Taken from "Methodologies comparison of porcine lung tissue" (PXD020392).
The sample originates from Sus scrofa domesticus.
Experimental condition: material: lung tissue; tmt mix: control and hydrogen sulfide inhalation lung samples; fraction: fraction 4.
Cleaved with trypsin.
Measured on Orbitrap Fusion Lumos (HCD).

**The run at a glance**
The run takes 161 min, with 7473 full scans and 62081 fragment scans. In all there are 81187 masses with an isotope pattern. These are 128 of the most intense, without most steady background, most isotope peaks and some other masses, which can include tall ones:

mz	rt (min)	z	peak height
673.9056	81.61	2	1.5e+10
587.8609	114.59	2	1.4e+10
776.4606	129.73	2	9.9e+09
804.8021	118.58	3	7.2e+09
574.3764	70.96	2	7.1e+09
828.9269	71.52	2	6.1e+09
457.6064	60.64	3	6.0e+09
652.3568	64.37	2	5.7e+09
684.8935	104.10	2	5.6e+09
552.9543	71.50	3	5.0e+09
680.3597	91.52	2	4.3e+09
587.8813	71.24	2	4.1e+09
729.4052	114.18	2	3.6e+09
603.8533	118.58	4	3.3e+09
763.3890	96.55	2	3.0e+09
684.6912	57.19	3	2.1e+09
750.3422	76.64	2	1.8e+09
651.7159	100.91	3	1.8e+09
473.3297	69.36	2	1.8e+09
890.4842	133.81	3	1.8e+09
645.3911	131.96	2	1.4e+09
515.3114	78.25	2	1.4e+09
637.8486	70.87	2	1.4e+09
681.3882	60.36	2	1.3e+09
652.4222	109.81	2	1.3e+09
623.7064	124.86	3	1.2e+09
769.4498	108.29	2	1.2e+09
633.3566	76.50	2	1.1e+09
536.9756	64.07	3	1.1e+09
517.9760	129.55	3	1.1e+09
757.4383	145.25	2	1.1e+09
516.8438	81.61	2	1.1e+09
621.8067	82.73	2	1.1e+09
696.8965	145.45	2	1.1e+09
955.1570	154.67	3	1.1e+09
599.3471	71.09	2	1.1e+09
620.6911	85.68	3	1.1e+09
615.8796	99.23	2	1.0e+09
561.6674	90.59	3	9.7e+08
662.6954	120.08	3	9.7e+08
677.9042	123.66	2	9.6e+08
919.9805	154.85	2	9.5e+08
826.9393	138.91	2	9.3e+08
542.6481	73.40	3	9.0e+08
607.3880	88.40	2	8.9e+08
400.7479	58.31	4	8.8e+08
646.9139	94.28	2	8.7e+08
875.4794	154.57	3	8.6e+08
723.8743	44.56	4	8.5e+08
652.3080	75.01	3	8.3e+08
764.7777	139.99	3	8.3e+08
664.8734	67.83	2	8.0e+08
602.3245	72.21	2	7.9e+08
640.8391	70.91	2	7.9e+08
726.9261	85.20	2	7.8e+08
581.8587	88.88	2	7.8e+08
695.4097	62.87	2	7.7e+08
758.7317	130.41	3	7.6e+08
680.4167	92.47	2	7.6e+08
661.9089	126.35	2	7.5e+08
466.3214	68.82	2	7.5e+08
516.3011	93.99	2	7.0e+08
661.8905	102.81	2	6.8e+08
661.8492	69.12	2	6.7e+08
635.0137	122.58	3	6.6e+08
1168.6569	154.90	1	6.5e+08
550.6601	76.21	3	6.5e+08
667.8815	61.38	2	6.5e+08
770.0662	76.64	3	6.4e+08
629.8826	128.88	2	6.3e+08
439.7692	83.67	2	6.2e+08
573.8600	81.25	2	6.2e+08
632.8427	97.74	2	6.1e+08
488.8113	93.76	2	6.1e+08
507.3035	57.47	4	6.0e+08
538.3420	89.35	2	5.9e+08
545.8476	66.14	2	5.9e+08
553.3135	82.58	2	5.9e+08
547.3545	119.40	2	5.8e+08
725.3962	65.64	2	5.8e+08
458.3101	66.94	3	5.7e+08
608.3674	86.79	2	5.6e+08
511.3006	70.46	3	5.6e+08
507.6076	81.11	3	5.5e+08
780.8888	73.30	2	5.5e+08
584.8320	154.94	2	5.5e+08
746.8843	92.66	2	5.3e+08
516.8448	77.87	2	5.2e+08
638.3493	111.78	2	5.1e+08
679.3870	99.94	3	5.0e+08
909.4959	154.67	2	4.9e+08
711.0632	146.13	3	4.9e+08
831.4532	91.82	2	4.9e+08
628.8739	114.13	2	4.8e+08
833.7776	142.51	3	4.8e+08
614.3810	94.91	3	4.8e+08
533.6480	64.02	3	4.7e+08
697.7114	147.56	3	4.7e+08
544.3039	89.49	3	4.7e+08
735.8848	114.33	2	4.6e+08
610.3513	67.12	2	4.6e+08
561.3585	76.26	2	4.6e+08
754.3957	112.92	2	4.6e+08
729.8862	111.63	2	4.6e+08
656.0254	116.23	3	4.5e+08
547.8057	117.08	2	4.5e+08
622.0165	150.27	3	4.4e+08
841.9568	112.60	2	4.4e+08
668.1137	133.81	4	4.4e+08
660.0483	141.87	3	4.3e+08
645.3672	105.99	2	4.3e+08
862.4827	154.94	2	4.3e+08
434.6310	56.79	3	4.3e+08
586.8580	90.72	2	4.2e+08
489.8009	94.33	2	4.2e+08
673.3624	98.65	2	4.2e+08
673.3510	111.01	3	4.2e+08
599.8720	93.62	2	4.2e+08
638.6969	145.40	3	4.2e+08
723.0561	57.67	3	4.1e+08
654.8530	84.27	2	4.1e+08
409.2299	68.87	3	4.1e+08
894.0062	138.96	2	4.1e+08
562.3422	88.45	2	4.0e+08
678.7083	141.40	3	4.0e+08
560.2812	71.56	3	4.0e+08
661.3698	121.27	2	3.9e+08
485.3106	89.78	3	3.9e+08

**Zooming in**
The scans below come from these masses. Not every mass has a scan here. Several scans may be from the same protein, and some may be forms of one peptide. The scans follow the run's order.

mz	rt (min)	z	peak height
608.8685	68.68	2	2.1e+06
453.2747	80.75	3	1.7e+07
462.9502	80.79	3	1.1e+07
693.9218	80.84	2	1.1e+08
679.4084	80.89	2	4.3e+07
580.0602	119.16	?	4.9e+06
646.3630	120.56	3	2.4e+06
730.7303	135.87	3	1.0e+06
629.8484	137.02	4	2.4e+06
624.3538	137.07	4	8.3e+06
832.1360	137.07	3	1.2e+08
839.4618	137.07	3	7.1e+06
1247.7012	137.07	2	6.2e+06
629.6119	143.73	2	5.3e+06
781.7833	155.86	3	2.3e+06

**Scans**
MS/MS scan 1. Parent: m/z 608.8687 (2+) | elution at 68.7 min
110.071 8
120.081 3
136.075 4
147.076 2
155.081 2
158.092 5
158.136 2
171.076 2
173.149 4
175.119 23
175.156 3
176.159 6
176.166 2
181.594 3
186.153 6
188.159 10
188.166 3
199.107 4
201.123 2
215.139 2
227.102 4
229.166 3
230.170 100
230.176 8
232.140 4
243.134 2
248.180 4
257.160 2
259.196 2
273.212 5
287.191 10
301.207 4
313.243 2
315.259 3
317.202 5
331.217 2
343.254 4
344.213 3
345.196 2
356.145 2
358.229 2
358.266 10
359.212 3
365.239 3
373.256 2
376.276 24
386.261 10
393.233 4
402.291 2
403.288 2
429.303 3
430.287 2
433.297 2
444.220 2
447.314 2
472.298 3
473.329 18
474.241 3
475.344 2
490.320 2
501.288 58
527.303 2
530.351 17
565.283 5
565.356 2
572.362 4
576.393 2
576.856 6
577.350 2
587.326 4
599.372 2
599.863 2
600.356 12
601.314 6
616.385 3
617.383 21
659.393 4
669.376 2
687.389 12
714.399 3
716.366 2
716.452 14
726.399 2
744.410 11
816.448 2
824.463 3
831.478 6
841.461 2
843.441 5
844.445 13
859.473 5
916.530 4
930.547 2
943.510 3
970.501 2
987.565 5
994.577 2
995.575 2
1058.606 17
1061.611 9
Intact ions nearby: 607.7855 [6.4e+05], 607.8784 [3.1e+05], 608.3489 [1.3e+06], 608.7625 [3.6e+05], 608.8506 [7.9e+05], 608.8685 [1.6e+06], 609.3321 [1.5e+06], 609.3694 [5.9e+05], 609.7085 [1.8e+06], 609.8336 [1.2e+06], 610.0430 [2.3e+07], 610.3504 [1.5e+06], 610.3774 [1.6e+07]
Interpreted peaks: 376.276 [y1] | 473.329 [y2] | 530.351 [y3] | 617.383 [y4] | 716.452 [y5] | 831.478 [y6] | 930.547 [y7] | 287.191 [b1] | 386.261 [b2] | 501.288 [b3] | 600.356 [b4] | 687.389 [b5] | 744.410 [b6] | 841.461 [b7] | 599.372 [y4-H2O] | 669.376 [b5-H2O] | 726.399 [b6-H2O] | 259.196 [a1] | 358.266 [a2] | 572.362 [a4] | 659.393 [a5] | 599.863 [precursor-H2O++] | 230.170 [tag ion]
Best candidate: (+229.16)-GVDVSGPK(+229.16) (0.99)

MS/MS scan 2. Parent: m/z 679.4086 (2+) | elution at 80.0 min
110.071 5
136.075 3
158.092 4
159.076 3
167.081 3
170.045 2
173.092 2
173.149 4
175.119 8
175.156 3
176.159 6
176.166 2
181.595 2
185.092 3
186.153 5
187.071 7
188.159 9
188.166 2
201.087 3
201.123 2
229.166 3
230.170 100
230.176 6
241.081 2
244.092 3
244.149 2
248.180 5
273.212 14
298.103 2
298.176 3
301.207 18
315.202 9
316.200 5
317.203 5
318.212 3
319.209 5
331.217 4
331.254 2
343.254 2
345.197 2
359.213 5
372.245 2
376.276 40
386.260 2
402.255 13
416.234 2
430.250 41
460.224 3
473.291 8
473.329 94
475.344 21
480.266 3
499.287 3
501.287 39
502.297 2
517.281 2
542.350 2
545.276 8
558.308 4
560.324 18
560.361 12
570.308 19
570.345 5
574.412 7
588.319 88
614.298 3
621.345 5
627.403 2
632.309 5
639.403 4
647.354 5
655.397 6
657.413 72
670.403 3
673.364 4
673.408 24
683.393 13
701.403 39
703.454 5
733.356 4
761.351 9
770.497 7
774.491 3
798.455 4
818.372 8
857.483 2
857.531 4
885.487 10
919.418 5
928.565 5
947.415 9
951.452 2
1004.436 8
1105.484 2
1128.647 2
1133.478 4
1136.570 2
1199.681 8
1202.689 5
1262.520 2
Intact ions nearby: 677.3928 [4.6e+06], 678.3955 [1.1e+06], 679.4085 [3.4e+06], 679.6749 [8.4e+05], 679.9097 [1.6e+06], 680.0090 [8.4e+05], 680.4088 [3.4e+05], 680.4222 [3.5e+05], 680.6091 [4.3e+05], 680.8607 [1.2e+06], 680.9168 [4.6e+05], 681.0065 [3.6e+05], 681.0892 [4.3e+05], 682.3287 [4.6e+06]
Interpreted peaks: 376.276 [y1] | 473.329 [y2] | 560.361 [y3] | 657.413 [y4] | 770.497 [y5] | 857.531 [y6] | 928.565 [y7] | 301.207 [b1] | 430.250 [b2] | 501.287 [b3] | 588.319 [b4] | 701.403 [b5] | 798.455 [b6] | 885.487 [b7] | 542.350 [y3-H2O] | 639.403 [y4-H2O] | 570.308 [b4-H2O] | 683.393 [b5-H2O] | 273.212 [a1] | 402.255 [a2] | 473.291 [a3] | 560.324 [a4] | 673.408 [a5] | 670.403 [precursor-H2O++] | 159.076 [AS internal] | 167.081 [PS-H2O internal] | 173.092 [EA-CO internal] | 185.092 [PS internal] | 201.087 [EA internal] | 201.123 [SL internal] | 298.176 [SLP internal] | 230.170 [tag ion]
Best candidate: (+229.16)-AEASLPSPK(+229.16) (0.99)

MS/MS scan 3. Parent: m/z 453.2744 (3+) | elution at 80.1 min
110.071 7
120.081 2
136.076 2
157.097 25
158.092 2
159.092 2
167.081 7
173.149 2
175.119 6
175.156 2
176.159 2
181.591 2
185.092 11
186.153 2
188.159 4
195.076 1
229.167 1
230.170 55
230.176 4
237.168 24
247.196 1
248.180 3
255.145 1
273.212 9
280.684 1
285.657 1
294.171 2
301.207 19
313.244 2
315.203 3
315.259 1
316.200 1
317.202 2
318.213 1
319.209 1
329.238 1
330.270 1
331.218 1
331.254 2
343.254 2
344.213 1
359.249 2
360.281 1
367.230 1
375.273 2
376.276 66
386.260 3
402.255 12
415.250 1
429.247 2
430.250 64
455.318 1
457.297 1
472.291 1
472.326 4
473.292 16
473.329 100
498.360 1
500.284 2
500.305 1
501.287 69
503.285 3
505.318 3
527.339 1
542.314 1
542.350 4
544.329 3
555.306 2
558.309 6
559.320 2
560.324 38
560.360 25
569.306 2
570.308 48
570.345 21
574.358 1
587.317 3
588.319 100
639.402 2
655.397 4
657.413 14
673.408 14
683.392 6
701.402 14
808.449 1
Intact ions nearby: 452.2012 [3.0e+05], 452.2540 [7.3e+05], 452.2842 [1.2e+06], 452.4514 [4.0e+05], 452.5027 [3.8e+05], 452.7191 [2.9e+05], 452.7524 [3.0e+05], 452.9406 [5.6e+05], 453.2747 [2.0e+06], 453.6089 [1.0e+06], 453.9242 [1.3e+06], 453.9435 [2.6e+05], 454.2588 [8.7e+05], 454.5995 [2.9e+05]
The same neutral mass as scan 2, at another charge and at about the same time. Shared peaks include that scan's b2, b3, b4, b5, y1, y2, y3 and y4.
Interpreted peaks: 376.276 [y1] | 473.329 [y2] | 237.168 [y2++] | 560.360 [y3] | 280.684 [y3++] | 657.413 [y4] | 301.207 [b1] | 430.250 [b2] | 501.287 [b3] | 588.319 [b4] | 701.402 [b5] | 359.249 [y1-NH3] | 455.318 [y2-H2O] | 542.350 [y3-H2O] | 639.402 [y4-H2O] | 570.308 [b4-H2O] | 683.392 [b5-H2O] | 273.212 [a1] | 402.255 [a2] | 473.292 [a3] | 560.324 [a4] | 673.408 [a5] | 157.097 [PS-CO internal] | 167.081 [PS-H2O internal] | 185.092 [PS internal] | 230.170 [tag ion]
Best candidate: (+229.16)-AEASLPSPK(+229.16) (0.99)

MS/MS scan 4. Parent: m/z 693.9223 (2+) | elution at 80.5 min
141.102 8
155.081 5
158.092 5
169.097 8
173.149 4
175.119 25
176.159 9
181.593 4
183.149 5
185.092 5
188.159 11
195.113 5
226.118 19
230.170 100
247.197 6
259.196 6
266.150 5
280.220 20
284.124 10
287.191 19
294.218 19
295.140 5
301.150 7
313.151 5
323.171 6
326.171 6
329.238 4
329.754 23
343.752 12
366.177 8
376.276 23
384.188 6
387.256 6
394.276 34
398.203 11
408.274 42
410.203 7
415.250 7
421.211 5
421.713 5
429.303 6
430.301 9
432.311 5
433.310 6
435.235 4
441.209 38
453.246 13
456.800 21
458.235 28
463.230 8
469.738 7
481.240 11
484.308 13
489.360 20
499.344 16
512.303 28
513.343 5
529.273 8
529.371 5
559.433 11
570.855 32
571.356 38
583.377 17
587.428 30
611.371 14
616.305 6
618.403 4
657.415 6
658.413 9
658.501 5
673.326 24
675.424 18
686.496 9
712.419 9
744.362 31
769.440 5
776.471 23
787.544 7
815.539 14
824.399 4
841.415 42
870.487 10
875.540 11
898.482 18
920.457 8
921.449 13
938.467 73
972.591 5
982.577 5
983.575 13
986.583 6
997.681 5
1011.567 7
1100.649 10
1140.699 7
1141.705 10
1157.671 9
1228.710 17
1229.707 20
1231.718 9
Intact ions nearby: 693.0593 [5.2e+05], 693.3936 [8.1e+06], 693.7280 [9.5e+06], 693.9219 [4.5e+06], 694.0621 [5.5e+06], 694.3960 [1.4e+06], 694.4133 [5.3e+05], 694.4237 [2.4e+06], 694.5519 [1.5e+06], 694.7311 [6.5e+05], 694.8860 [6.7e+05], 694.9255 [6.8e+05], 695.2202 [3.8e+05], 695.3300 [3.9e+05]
Interpreted peaks: 376.276 [y1] | 489.360 [y2] | 618.403 [y3] | 675.424 [y4] | 776.471 [y5] | 875.540 [y6] | 1100.649 [y8] | 287.191 [b1] | 512.303 [b3] | 611.371 [b4] | 712.419 [b5] | 769.440 [b6] | 898.482 [b7] | 1011.567 [b8] | 657.415 [y4-H2O] | 259.196 [a1] | 484.308 [a3] | 583.377 [a4] | 870.487 [a7] | 983.575 [a8] | 230.170 [tag ion]
Best candidate: (+229.16)-GPQVTGELK(+229.16) (0.99)

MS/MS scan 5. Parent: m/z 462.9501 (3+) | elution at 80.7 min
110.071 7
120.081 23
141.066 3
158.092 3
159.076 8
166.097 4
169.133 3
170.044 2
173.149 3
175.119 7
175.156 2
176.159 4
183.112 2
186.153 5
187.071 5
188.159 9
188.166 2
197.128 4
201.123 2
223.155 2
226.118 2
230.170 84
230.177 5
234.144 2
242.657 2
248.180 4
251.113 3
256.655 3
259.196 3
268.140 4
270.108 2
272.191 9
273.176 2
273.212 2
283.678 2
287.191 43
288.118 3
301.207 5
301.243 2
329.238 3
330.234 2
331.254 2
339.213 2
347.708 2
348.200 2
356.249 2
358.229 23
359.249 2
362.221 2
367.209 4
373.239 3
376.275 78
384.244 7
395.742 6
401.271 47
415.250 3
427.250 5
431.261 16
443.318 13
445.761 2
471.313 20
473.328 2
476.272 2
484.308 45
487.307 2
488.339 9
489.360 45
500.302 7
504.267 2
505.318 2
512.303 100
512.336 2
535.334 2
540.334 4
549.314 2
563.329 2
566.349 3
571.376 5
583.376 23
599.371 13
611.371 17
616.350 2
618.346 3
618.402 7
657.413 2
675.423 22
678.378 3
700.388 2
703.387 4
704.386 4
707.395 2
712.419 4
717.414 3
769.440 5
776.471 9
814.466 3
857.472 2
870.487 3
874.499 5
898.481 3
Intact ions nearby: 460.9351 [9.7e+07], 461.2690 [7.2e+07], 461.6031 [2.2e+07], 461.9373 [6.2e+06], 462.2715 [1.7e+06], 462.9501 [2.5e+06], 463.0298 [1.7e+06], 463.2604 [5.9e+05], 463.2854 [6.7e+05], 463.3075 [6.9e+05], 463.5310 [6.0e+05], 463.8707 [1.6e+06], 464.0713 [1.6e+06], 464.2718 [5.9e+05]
The same neutral mass as scan 4, in a different charge state and at about the same time. The peaks in common include that scan's b5, b6, b7, y1, y2, y3, y4 and y5.
Interpreted peaks: 376.275 [y1] | 489.360 [y2] | 618.402 [y3] | 675.423 [y4] | 776.471 [y5] | 287.191 [b1] | 384.244 [b2] | 512.303 [b3] | 611.371 [b4] | 712.419 [b5] | 769.440 [b6] | 898.481 [b7] | 359.249 [y1-NH3] | 657.413 [y4-H2O] | 259.196 [a1] | 356.249 [a2] | 484.308 [a3] | 583.376 [a4] | 870.487 [a7] | 141.066 [TG-H2O internal] | 159.076 [TG internal] | 183.112 [VT-H2O internal] | 187.071 [GE internal] | 201.123 [VT internal] | 226.118 [PQ internal] | 270.108 [TGE-H2O internal] | 288.118 [TGE internal] | 230.170 [tag ion]
Best candidate: (+229.16)-GPQVTGELK(+229.16) (0.99)

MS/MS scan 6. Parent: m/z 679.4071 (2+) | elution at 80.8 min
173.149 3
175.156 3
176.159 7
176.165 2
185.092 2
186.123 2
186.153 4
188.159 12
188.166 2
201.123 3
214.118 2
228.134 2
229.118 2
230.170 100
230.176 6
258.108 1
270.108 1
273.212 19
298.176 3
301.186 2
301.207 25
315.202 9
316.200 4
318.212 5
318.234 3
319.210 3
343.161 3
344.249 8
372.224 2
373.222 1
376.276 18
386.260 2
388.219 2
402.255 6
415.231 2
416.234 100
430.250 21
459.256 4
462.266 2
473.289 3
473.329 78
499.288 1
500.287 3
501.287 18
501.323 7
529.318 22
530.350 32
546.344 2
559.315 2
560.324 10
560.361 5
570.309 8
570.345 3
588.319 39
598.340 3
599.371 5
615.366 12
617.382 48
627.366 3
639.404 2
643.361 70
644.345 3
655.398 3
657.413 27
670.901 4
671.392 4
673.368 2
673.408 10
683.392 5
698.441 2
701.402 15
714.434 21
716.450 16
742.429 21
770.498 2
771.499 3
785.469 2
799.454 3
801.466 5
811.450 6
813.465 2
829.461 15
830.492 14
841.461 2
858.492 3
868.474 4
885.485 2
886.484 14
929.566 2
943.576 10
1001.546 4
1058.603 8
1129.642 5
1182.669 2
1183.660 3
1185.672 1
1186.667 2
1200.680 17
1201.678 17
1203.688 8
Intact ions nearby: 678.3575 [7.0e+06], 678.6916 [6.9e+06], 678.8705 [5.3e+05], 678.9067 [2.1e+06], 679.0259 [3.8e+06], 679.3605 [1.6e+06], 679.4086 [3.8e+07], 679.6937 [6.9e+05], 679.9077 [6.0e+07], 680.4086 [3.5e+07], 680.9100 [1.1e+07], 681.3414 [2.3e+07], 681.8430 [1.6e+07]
Same neutral mass as scan 3, at another charge. The peaks in common include scan 3's b2, b3, b4, b5, y1, y2, y3 and y4.
Interpreted peaks: 376.276 [y1] | 473.329 [y2] | 560.361 [y3] | 657.413 [y4] | 770.498 [y5] | 301.207 [b1] | 430.250 [b2] | 501.287 [b3] | 588.319 [b4] | 701.402 [b5] | 885.485 [b7] | 639.404 [y4-H2O] | 570.309 [b4-H2O] | 683.392 [b5-H2O] | 273.212 [a1] | 402.255 [a2] | 473.289 [a3] | 560.324 [a4] | 673.408 [a5] | 670.901 [precursor-NH3++] | 298.176 [SLP internal] | 230.170 [tag ion]
Best candidate: (+229.16)-AEASLPSPK(+229.16) (0.99)

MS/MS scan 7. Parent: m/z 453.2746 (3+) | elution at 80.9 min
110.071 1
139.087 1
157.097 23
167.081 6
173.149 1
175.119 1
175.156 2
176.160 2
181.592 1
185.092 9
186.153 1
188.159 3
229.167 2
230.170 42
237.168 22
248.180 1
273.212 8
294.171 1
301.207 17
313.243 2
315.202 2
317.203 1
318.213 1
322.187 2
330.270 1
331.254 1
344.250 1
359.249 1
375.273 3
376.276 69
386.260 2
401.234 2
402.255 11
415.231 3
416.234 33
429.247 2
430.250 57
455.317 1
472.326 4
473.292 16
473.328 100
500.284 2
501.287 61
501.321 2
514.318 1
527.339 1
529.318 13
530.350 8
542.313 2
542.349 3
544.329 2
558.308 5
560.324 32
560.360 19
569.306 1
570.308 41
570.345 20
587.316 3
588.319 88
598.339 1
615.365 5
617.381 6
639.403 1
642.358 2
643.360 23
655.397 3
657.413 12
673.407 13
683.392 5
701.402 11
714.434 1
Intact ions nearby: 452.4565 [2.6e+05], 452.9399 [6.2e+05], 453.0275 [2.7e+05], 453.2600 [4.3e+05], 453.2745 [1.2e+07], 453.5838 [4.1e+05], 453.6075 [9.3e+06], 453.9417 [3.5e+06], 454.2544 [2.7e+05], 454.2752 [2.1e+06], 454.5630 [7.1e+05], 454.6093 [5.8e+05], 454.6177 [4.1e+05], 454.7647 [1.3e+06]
The same precursor as scan 3. Shared peaks include that scan's b3, b4, b5, y1, y2, y2++, y3 and y4.
Interpreted peaks: 376.276 [y1] | 473.328 [y2] | 237.168 [y2++] | 560.360 [y3] | 657.413 [y4] | 301.207 [b1] | 430.250 [b2] | 501.287 [b3] | 588.319 [b4] | 701.402 [b5] | 359.249 [y1-NH3] | 455.317 [y2-H2O] | 542.349 [y3-H2O] | 639.403 [y4-H2O] | 570.308 [b4-H2O] | 683.392 [b5-H2O] | 273.212 [a1] | 402.255 [a2] | 473.292 [a3] | 560.324 [a4] | 673.407 [a5] | 157.097 [PS-CO internal] | 167.081 [PS-H2O internal] | 185.092 [PS internal] | 230.170 [tag ion]
Best candidate: (+229.16)-AEASLPSPK(+229.16) (0.99)

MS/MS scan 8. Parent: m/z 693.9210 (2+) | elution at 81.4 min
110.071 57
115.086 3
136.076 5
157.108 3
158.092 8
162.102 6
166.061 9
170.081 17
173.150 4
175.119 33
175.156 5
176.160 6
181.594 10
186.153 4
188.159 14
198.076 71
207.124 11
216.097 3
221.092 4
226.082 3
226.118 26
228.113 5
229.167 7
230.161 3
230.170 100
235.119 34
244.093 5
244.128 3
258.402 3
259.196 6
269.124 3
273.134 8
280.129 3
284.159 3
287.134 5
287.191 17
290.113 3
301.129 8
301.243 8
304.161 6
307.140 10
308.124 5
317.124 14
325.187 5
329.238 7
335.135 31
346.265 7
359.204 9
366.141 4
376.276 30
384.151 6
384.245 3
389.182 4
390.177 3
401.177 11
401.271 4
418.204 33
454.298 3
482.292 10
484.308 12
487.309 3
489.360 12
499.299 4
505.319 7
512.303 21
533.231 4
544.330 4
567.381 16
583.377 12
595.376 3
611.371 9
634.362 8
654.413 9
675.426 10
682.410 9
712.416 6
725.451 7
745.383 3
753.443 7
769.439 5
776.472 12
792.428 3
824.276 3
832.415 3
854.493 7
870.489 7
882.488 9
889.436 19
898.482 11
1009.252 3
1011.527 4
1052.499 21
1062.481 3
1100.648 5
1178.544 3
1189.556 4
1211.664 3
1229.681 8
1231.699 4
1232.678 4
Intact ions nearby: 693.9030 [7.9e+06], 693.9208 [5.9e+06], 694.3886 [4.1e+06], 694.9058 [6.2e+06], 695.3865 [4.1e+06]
Same neutral mass as scan 5, in a different charge state. The peaks in common include that scan's b4, b5, b6, b7, y1, y2, y4 and y5.
Interpreted peaks: 376.276 [y1] | 489.360 [y2] | 675.426 [y4] | 776.472 [y5] | 1100.648 [y8] | 287.191 [b1] | 384.245 [b2] | 512.303 [b3] | 611.371 [b4] | 712.416 [b5] | 769.439 [b6] | 898.482 [b7] | 259.196 [a1] | 484.308 [a3] | 583.377 [a4] | 870.489 [a7] | 230.170 [tag ion]
Best candidate: (+229.16)-GPQVTGELK(+229.16) (0.99)

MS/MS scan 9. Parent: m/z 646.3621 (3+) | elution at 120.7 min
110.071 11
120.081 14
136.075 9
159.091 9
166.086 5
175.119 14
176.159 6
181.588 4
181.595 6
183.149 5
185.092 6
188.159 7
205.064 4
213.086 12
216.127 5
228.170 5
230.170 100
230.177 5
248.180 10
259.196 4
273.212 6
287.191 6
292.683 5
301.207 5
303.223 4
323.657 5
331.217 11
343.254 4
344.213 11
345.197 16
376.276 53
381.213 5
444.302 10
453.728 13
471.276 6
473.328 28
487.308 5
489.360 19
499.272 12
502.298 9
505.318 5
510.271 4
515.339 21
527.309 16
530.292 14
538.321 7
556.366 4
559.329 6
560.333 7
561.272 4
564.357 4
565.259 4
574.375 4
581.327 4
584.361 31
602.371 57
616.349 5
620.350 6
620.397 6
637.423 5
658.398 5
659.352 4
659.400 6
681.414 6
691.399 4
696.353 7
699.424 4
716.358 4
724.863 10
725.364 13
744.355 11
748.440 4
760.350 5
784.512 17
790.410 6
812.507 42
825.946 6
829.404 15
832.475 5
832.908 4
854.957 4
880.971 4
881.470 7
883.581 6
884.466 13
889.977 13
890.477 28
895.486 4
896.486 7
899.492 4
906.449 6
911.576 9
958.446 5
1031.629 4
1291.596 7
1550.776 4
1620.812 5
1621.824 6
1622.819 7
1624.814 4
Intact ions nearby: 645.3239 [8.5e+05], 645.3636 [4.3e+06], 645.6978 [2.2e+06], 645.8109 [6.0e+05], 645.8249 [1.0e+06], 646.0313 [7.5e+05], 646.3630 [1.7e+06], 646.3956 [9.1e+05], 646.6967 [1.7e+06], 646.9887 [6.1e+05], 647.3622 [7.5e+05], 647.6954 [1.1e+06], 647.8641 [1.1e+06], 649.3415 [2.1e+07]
Interpreted peaks: 376.276 [y1] | 489.360 [y2] | 748.440 [y5] | 1031.629 [y8] | 825.946 [y14++] | 287.191 [b1] | 471.276 [b3] | 584.361 [b4] | 906.449 [b7] | 259.196 [a1] | 556.366 [a4] | 230.170 [tag ion]
Best candidate: (+229.16)-GPSLQGDLAVSGDIK(+229.16) plus a sodium ion in place of a proton (+21.982 Da), site not determined (0.40); anything else (0.60)

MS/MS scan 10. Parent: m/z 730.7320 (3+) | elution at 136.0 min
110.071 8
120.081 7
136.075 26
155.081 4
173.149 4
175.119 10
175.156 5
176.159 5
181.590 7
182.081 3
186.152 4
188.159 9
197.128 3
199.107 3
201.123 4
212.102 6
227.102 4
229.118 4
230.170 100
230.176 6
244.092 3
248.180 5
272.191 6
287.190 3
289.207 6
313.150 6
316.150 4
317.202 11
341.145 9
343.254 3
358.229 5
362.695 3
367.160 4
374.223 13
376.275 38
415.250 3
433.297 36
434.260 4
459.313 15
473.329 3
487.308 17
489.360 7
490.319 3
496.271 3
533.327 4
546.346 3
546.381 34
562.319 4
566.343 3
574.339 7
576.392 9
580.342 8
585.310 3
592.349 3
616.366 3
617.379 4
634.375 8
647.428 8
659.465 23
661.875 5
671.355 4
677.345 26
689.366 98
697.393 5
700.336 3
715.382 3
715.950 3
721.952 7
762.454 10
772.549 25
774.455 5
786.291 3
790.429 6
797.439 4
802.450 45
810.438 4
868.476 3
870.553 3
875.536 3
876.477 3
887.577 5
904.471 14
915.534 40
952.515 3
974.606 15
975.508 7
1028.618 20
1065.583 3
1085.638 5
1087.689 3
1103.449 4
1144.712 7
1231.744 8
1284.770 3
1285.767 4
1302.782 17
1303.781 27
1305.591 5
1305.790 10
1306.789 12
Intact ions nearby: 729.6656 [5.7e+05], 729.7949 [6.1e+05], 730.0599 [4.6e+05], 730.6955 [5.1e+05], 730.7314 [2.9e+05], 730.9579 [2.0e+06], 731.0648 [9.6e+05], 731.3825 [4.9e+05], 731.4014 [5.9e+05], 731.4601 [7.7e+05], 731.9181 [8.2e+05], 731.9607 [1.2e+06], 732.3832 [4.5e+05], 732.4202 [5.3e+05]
Interpreted peaks: 376.275 [y1] | 489.360 [y2] | 576.392 [y3] | 647.428 [y4] | 762.454 [y5] | 875.536 [y6] | 358.229 [b1] | 415.250 [b2] | 562.319 [b3] | 677.345 [b4] | 790.429 [b5] | 904.471 [b6] | 975.508 [b7] | 876.477 [a6] | 120.081 [Imm-F] | 230.170 [tag ion]
Best candidate: (+229.16)-QGFDLNAPGGEIDASLK(+229.16) (0.90)
Apparently also in the isolation window: (+229.16)-SGLSDIILGK(+229.16) (2+, m/z 730.96): 374.223 [b2] | 433.297 [y2] | 487.308 [b3] | 546.381 [y3] | 574.339 [b4] | 659.465 [y4] | 689.366 [b5] | 772.549 [y5] | 802.450 [b6] | 887.577 [y6] | 915.534 [b7] | 974.606 [y7] | 1028.618 [b8] | 1085.638 [b9] | 1087.689 [y8] | 1144.712 [y9]

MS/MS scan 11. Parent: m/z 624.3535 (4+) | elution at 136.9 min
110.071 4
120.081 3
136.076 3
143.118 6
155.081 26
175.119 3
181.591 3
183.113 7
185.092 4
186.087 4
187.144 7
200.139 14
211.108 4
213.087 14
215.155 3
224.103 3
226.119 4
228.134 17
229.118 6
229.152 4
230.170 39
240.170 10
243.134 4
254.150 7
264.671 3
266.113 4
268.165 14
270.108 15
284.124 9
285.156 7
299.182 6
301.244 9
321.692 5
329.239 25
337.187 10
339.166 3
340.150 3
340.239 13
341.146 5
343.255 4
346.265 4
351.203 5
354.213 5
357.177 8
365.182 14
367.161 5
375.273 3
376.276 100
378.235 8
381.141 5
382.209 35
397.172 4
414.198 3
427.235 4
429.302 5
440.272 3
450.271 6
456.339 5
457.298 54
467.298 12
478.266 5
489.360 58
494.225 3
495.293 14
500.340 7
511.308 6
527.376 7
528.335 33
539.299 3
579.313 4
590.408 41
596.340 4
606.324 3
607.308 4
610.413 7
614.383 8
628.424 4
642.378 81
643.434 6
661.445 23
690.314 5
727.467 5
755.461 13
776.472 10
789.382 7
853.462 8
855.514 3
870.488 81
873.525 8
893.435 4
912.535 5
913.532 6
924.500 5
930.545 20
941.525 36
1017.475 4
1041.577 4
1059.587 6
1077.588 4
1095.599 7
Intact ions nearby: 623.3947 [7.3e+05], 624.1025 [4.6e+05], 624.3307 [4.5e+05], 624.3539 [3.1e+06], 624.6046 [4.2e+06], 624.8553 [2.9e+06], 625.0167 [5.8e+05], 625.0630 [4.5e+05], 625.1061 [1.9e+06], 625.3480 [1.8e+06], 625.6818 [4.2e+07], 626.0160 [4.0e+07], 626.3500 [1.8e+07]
Interpreted peaks: 376.276 [y1] | 489.360 [y2] | 590.408 [y3] | 661.445 [y4] | 776.472 [y5] | 873.525 [y6] | 930.545 [y7] | 1059.587 [y8] | 329.239 [b1] | 457.298 [b2] | 528.335 [b3] | 642.378 [b4] | 755.461 [b5] | 870.488 [b6] | 941.525 [b7] | 1095.599 [b9] | 643.434 [y4-H2O] | 855.514 [y6-H2O] | 912.535 [y7-H2O] | 1041.577 [y8-H2O] | 440.272 [b2-NH3] | 511.308 [b3-NH3] | 853.462 [b6-NH3] | 924.500 [b7-NH3] | 1077.588 [b9-H2O] | 301.244 [a1] | 429.302 [a2] | 500.340 [a3] | 614.383 [a4] | 727.467 [a5] | 913.532 [a7] | 155.081 [PG internal] | 185.092 [PD-CO internal] | 186.087 [AN internal] | 200.139 [NL-CO internal] | 213.087 [PD internal] | 226.119 [APG internal] | 228.134 [NL internal] | 229.118 [LD internal] | 243.134 [LE internal] | 268.165 [PGI internal] | 270.108 [GPD internal] | 284.124 [DAP internal] | 285.156 [GIN internal] | 339.166 [NLE-H2O internal] | 341.146 [DAPG internal] | 357.177 [NLE internal] | 382.209 [PGIN internal] | 414.198 [ANLD internal] | 495.293 [PGINL internal] | 230.170 [tag ion]
Best candidate: (+229.16)-VQANLDAPGINLEGPDATIK(+229.16) (0.99)

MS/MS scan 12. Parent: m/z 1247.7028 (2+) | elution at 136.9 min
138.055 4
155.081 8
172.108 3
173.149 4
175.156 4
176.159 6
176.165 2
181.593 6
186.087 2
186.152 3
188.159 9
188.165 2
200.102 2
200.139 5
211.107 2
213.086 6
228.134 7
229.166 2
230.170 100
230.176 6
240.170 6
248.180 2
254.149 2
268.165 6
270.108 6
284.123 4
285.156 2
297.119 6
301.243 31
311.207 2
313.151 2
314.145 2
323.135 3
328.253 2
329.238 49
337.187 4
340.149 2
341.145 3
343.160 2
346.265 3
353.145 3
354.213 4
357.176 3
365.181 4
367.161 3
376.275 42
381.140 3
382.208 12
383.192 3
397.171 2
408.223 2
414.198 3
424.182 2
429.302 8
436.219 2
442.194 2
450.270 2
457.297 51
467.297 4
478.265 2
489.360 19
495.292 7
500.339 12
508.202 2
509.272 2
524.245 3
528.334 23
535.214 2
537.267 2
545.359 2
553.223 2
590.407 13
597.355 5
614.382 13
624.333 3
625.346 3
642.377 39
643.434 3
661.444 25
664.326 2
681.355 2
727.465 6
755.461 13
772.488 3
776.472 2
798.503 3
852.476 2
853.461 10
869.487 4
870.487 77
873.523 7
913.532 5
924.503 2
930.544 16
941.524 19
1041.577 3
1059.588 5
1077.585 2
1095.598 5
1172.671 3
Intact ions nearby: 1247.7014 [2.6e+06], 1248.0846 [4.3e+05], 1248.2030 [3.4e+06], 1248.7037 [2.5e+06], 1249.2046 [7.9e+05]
The same neutral mass as scan 11, at another charge and at about the same time. Recurring here: that scan's y1, y2, y3, y4, y5, y6, y7 and y8.
Interpreted peaks: 376.275 [y1] | 489.360 [y2] | 590.407 [y3] | 661.444 [y4] | 776.472 [y5] | 873.523 [y6] | 930.544 [y7] | 1059.588 [y8] | 1172.671 [y9] | 329.238 [b1] | 457.297 [b2] | 528.334 [b3] | 642.377 [b4] | 755.461 [b5] | 870.487 [b6] | 941.524 [b7] | 1095.598 [b9] | 643.434 [y4-H2O] | 1041.577 [y8-H2O] | 625.346 [b4-NH3] | 852.476 [b6-H2O] | 853.461 [b6-NH3] | 924.503 [b7-NH3] | 1077.585 [b9-H2O] | 301.243 [a1] | 429.302 [a2] | 500.339 [a3] | 614.382 [a4] | 727.465 [a5] | 913.532 [a7] | 155.081 [PG internal] | 172.108 [QA-CO internal] | 186.087 [AN internal] | 200.102 [QA internal] | 200.139 [NL-CO internal] | 213.086 [PD internal] | 228.134 [NL internal] | 268.165 [PGI internal] | 270.108 [GPD internal] | 284.123 [DAP internal] | 285.156 [GIN internal] | 314.145 [QAN internal] | 341.145 [DAPG internal] | 343.160 [NLD internal] | 357.176 [NLE internal] | 382.208 [PGIN internal] | 414.198 [ANLD internal] | 495.292 [PGINL internal] | 624.333 [PGINLE internal] | 230.170 [tag ion]
Best candidate: (+229.16)-VQANLDAPGINLEGPDATIK(+229.16) (0.99)

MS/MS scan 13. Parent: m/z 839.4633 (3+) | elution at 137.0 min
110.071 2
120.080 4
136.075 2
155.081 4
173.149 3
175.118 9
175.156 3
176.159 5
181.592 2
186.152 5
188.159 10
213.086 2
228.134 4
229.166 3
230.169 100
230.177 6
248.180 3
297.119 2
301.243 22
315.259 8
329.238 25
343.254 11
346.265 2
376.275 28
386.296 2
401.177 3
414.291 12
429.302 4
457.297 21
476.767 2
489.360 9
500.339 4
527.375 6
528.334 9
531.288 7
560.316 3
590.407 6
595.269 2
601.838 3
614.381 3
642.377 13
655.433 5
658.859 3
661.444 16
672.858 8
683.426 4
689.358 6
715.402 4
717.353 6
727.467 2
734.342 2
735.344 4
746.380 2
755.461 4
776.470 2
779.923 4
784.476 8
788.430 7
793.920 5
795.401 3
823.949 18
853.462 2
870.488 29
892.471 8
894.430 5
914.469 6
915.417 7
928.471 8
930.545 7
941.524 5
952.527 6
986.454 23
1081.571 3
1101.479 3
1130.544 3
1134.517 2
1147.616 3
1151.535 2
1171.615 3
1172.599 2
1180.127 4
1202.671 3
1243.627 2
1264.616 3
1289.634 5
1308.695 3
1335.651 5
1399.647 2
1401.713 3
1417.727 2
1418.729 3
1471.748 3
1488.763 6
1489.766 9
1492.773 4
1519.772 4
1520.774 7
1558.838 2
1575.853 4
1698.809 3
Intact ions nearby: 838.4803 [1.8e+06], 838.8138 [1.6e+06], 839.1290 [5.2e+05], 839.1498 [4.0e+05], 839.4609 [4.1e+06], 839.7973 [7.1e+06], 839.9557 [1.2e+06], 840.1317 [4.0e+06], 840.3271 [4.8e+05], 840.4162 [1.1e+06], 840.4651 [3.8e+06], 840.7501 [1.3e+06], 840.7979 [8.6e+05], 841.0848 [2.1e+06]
Compared with scan 12, this peptide measures about 21.98 Da heavier. Recurring here: that scan's b6, b7, y1, y2, y3, y4, y5 and y7. Shifted by that mass: that scan's y8 to 1081.571.
Interpreted peaks: 376.275 [y1] | 489.360 [y2] | 590.407 [y3] | 661.444 [y4] | 776.470 [y5] | 930.545 [y7] | 1081.571 [y8] | 1308.695 [y10] | 1575.853 [y13] | 788.430 [y13++] | 823.949 [y14++] | 329.238 [b1] | 457.297 [b2] | 528.334 [b3] | 642.377 [b4] | 755.461 [b5] | 870.488 [b6] | 941.524 [b7] | 1558.838 [y13-NH3] | 779.923 [y13-NH3++] | 853.462 [b6-NH3] | 301.243 [a1] | 429.302 [a2] | 500.339 [a3] | 614.381 [a4] | 727.467 [a5] | 230.169 [tag ion]
Best candidate: (+229.16)-VQANLDAPGINLEGPDATIK(+229.16) with a sodium ion in place of a proton (+21.982 Da); the site is not settled (0.90)

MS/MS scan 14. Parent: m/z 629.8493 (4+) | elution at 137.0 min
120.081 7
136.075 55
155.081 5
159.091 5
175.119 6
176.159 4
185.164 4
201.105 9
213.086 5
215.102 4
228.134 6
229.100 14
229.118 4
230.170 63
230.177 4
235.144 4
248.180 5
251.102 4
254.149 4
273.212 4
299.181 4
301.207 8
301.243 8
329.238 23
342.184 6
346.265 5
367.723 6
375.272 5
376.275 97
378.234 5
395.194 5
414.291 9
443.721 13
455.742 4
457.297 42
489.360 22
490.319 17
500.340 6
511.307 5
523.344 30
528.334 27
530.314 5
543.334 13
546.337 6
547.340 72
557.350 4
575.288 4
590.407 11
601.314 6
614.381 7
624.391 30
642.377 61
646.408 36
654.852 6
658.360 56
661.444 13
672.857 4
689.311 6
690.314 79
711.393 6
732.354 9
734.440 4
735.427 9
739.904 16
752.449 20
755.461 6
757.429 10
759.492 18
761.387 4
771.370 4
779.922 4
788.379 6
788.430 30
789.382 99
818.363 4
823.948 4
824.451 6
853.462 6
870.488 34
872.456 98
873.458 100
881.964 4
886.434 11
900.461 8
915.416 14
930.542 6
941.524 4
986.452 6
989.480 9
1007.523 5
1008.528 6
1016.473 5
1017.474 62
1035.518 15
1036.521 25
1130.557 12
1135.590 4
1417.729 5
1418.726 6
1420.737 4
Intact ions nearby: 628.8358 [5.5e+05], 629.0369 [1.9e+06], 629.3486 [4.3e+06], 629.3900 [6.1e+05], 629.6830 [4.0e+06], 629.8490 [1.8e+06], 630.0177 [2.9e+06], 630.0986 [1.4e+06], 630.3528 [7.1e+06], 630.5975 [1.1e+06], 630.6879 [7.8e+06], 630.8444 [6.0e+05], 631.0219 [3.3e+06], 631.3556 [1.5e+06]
The same neutral mass as scan 13, in a different charge state and at about the same time. Shared peaks include scan 13's b7, y1, y2, y3, y4, y7, y13++ and y14++.
Interpreted peaks: 376.275 [y1] | 489.360 [y2] | 590.407 [y3] | 661.444 [y4] | 930.542 [y7] | 654.852 [y10++] | 711.393 [y11++] | 739.904 [y12++] | 788.430 [y13++] | 823.948 [y14++] | 329.238 [b1] | 457.297 [b2] | 528.334 [b3] | 642.377 [b4] | 755.461 [b5] | 870.488 [b6] | 941.524 [b7] | 779.922 [y13-NH3++] | 872.456 [y15-H2O++] | 511.307 [b3-NH3] | 853.462 [b6-NH3] | 301.243 [a1] | 500.340 [a3] | 614.381 [a4] | 230.170 [tag ion] | 824.451 [y14++ isotope]
Best candidate: (+229.16)-VQANLDAPGINLEGPDATIK(+229.16) plus a sodium ion in place of a proton (+21.982 Da), site not determined (0.90)

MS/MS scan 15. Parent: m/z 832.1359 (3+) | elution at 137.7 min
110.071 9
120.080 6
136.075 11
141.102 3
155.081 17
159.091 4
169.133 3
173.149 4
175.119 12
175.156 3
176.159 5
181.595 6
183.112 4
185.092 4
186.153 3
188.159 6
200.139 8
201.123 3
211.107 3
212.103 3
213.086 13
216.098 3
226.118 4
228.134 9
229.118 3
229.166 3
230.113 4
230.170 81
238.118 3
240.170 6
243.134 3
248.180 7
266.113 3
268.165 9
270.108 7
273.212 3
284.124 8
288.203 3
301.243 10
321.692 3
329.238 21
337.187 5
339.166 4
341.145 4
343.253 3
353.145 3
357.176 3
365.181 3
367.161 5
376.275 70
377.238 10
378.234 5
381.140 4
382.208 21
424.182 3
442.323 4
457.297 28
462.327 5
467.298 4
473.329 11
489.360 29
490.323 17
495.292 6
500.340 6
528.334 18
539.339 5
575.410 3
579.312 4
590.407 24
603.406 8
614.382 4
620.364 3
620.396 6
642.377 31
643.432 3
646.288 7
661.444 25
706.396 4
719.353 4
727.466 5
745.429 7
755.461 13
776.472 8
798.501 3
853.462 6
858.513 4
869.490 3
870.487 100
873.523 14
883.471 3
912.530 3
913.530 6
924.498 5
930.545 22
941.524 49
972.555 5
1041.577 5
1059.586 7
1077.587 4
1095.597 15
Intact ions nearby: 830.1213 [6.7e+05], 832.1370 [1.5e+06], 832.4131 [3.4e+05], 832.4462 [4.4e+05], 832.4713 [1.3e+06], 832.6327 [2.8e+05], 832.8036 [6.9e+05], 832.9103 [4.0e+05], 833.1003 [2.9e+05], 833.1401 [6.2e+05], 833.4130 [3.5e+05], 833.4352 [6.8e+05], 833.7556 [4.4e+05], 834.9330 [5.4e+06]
Same neutral mass as scan 11, in a different charge state. Recurring here: that scan's y1, y2, y3, y4, y5, y6, y7 and y8.
Interpreted peaks: 376.275 [y1] | 489.360 [y2] | 590.407 [y3] | 661.444 [y4] | 776.472 [y5] | 873.523 [y6] | 930.545 [y7] | 1059.586 [y8] | 329.238 [b1] | 457.297 [b2] | 528.334 [b3] | 642.377 [b4] | 755.461 [b5] | 870.487 [b6] | 941.524 [b7] | 1095.597 [b9] | 643.432 [y4-H2O] | 912.530 [y7-H2O] | 1041.577 [y8-H2O] | 853.462 [b6-NH3] | 924.498 [b7-NH3] | 1077.587 [b9-H2O] | 301.243 [a1] | 500.340 [a3] | 614.382 [a4] | 727.466 [a5] | 913.530 [a7] | 155.081 [PG internal] | 185.092 [PD-CO internal] | 200.139 [NL-CO internal] | 201.123 [LD-CO internal] | 213.086 [PD internal] | 226.118 [APG internal] | 228.134 [NL internal] | 229.118 [LD internal] | 243.134 [LE internal] | 268.165 [PGI internal] | 270.108 [GPD internal] | 284.124 [DAP internal] | 339.166 [NLE-H2O internal] | 341.145 [DAPG internal] | 357.176 [NLE internal] | 382.208 [PGIN internal] | 495.292 [PGINL internal] | 230.170 [tag ion]
Best candidate: (+229.16)-VQANLDAPGINLEGPDATIK(+229.16) (0.99)

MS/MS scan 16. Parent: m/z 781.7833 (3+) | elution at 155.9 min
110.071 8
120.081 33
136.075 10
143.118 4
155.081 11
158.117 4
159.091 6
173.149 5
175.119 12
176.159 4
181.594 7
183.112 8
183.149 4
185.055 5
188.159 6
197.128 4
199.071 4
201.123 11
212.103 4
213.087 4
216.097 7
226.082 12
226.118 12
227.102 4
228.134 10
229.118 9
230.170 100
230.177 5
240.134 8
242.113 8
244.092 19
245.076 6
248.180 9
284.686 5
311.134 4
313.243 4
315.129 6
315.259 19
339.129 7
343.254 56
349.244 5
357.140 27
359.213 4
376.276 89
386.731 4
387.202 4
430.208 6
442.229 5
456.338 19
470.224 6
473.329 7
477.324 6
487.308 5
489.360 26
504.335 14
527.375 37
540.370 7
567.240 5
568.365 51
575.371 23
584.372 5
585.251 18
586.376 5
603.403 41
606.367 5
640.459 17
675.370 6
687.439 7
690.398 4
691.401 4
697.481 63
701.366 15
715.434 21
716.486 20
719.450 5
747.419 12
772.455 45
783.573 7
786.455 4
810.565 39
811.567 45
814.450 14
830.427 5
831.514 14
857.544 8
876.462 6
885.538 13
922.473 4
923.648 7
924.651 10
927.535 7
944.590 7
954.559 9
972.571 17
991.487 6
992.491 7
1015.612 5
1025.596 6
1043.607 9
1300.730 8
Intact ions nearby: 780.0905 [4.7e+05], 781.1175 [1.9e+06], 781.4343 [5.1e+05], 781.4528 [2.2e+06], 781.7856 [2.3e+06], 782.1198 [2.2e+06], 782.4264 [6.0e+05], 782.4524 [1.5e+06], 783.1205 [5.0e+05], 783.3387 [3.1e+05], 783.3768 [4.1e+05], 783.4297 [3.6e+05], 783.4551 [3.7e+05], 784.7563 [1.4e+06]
Interpreted peaks: 376.276 [y1] | 489.360 [y2] | 603.403 [y3] | 716.486 [y4] | 831.514 [y5] | 944.590 [y6] | 1300.730 [y10] | 343.254 [b1] | 568.365 [b3] | 715.434 [b4] | 772.455 [b5] | 885.538 [b6] | 972.571 [b7] | 1043.607 [b8] | 586.376 [y3-NH3] | 954.559 [b7-H2O] | 1025.596 [b8-H2O] | 315.259 [a1] | 540.370 [a3] | 687.439 [a4] | 857.544 [a6] | 1015.612 [a8] | 226.118 [APG internal] | 242.113 [PGS internal] | 357.140 [PGSD internal] | 430.208 [PQFG internal] | 470.224 [PGSDL internal] | 585.251 [PGSDLD internal] | 120.081 [Imm-F] | 230.170 [tag ion]
Best candidate: (+229.16)-LPQFGISAPGSDLDINLK(+229.16) (0.99)
Apparently also in the isolation window: (+229.16)-ILAIGLINEALDEGDAQK(+229.16) (3+, m/z 781.12): 456.338 [b2] | 504.335 [y2] | 527.375 [b3] | 575.371 [y3] | 640.459 [b4] | 690.398 [y4] | 697.481 [b5] | 747.419 [y5] | 810.565 [b6] | 876.462 [y6] | 923.648 [b7] | 991.487 [y7]

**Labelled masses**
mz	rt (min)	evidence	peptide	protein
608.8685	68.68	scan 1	(+229.16)-GVDVSGPK(+229.16)	AHNAK
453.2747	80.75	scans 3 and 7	(+229.16)-AEASLPSPK(+229.16)	AHNAK
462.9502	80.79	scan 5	(+229.16)-GPQVTGELK(+229.16)	AHNAK
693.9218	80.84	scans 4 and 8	(+229.16)-GPQVTGELK(+229.16)	AHNAK
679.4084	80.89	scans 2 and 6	(+229.16)-AEASLPSPK(+229.16)	AHNAK
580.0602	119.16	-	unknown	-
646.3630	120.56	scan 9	(+229.16)-GPSLQGDLAVSGDIK(+229.16) and a sodium ion in place of a proton (+21.982 Da), position not fixed by the fragments (only a guess)	AHNAK, if the peptide is right
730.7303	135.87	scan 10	(+229.16)-QGFDLNAPGGEIDASLK(+229.16)	AHNAK
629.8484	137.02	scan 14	(+229.16)-VQANLDAPGINLEGPDATIK(+229.16) with a sodium ion in place of a proton (+21.982 Da); the site is not settled	AHNAK
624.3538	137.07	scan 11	(+229.16)-VQANLDAPGINLEGPDATIK(+229.16)	AHNAK
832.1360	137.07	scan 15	(+229.16)-VQANLDAPGINLEGPDATIK(+229.16)	AHNAK
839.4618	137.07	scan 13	(+229.16)-VQANLDAPGINLEGPDATIK(+229.16) and a sodium ion in place of a proton (+21.982 Da), position not fixed by the fragments	AHNAK
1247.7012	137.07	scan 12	(+229.16)-VQANLDAPGINLEGPDATIK(+229.16)	AHNAK
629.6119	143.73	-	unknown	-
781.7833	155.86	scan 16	(+229.16)-LPQFGISAPGSDLDINLK(+229.16)	AHNAK

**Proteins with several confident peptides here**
- Scans 1, 2, 3, 4, 5, 6, 7, 8, 10, 11, 12, 13, 14, 15 and 16: 6 peptides of AHNAK nucleoprotein (AHNAK, A0ABB5UP96). These scans cover residues 5280-5296, 5344-5352, 5387-5394, 5404-5423 and 5646-5672 of its 6127 residues. Scan 9 may belong here too.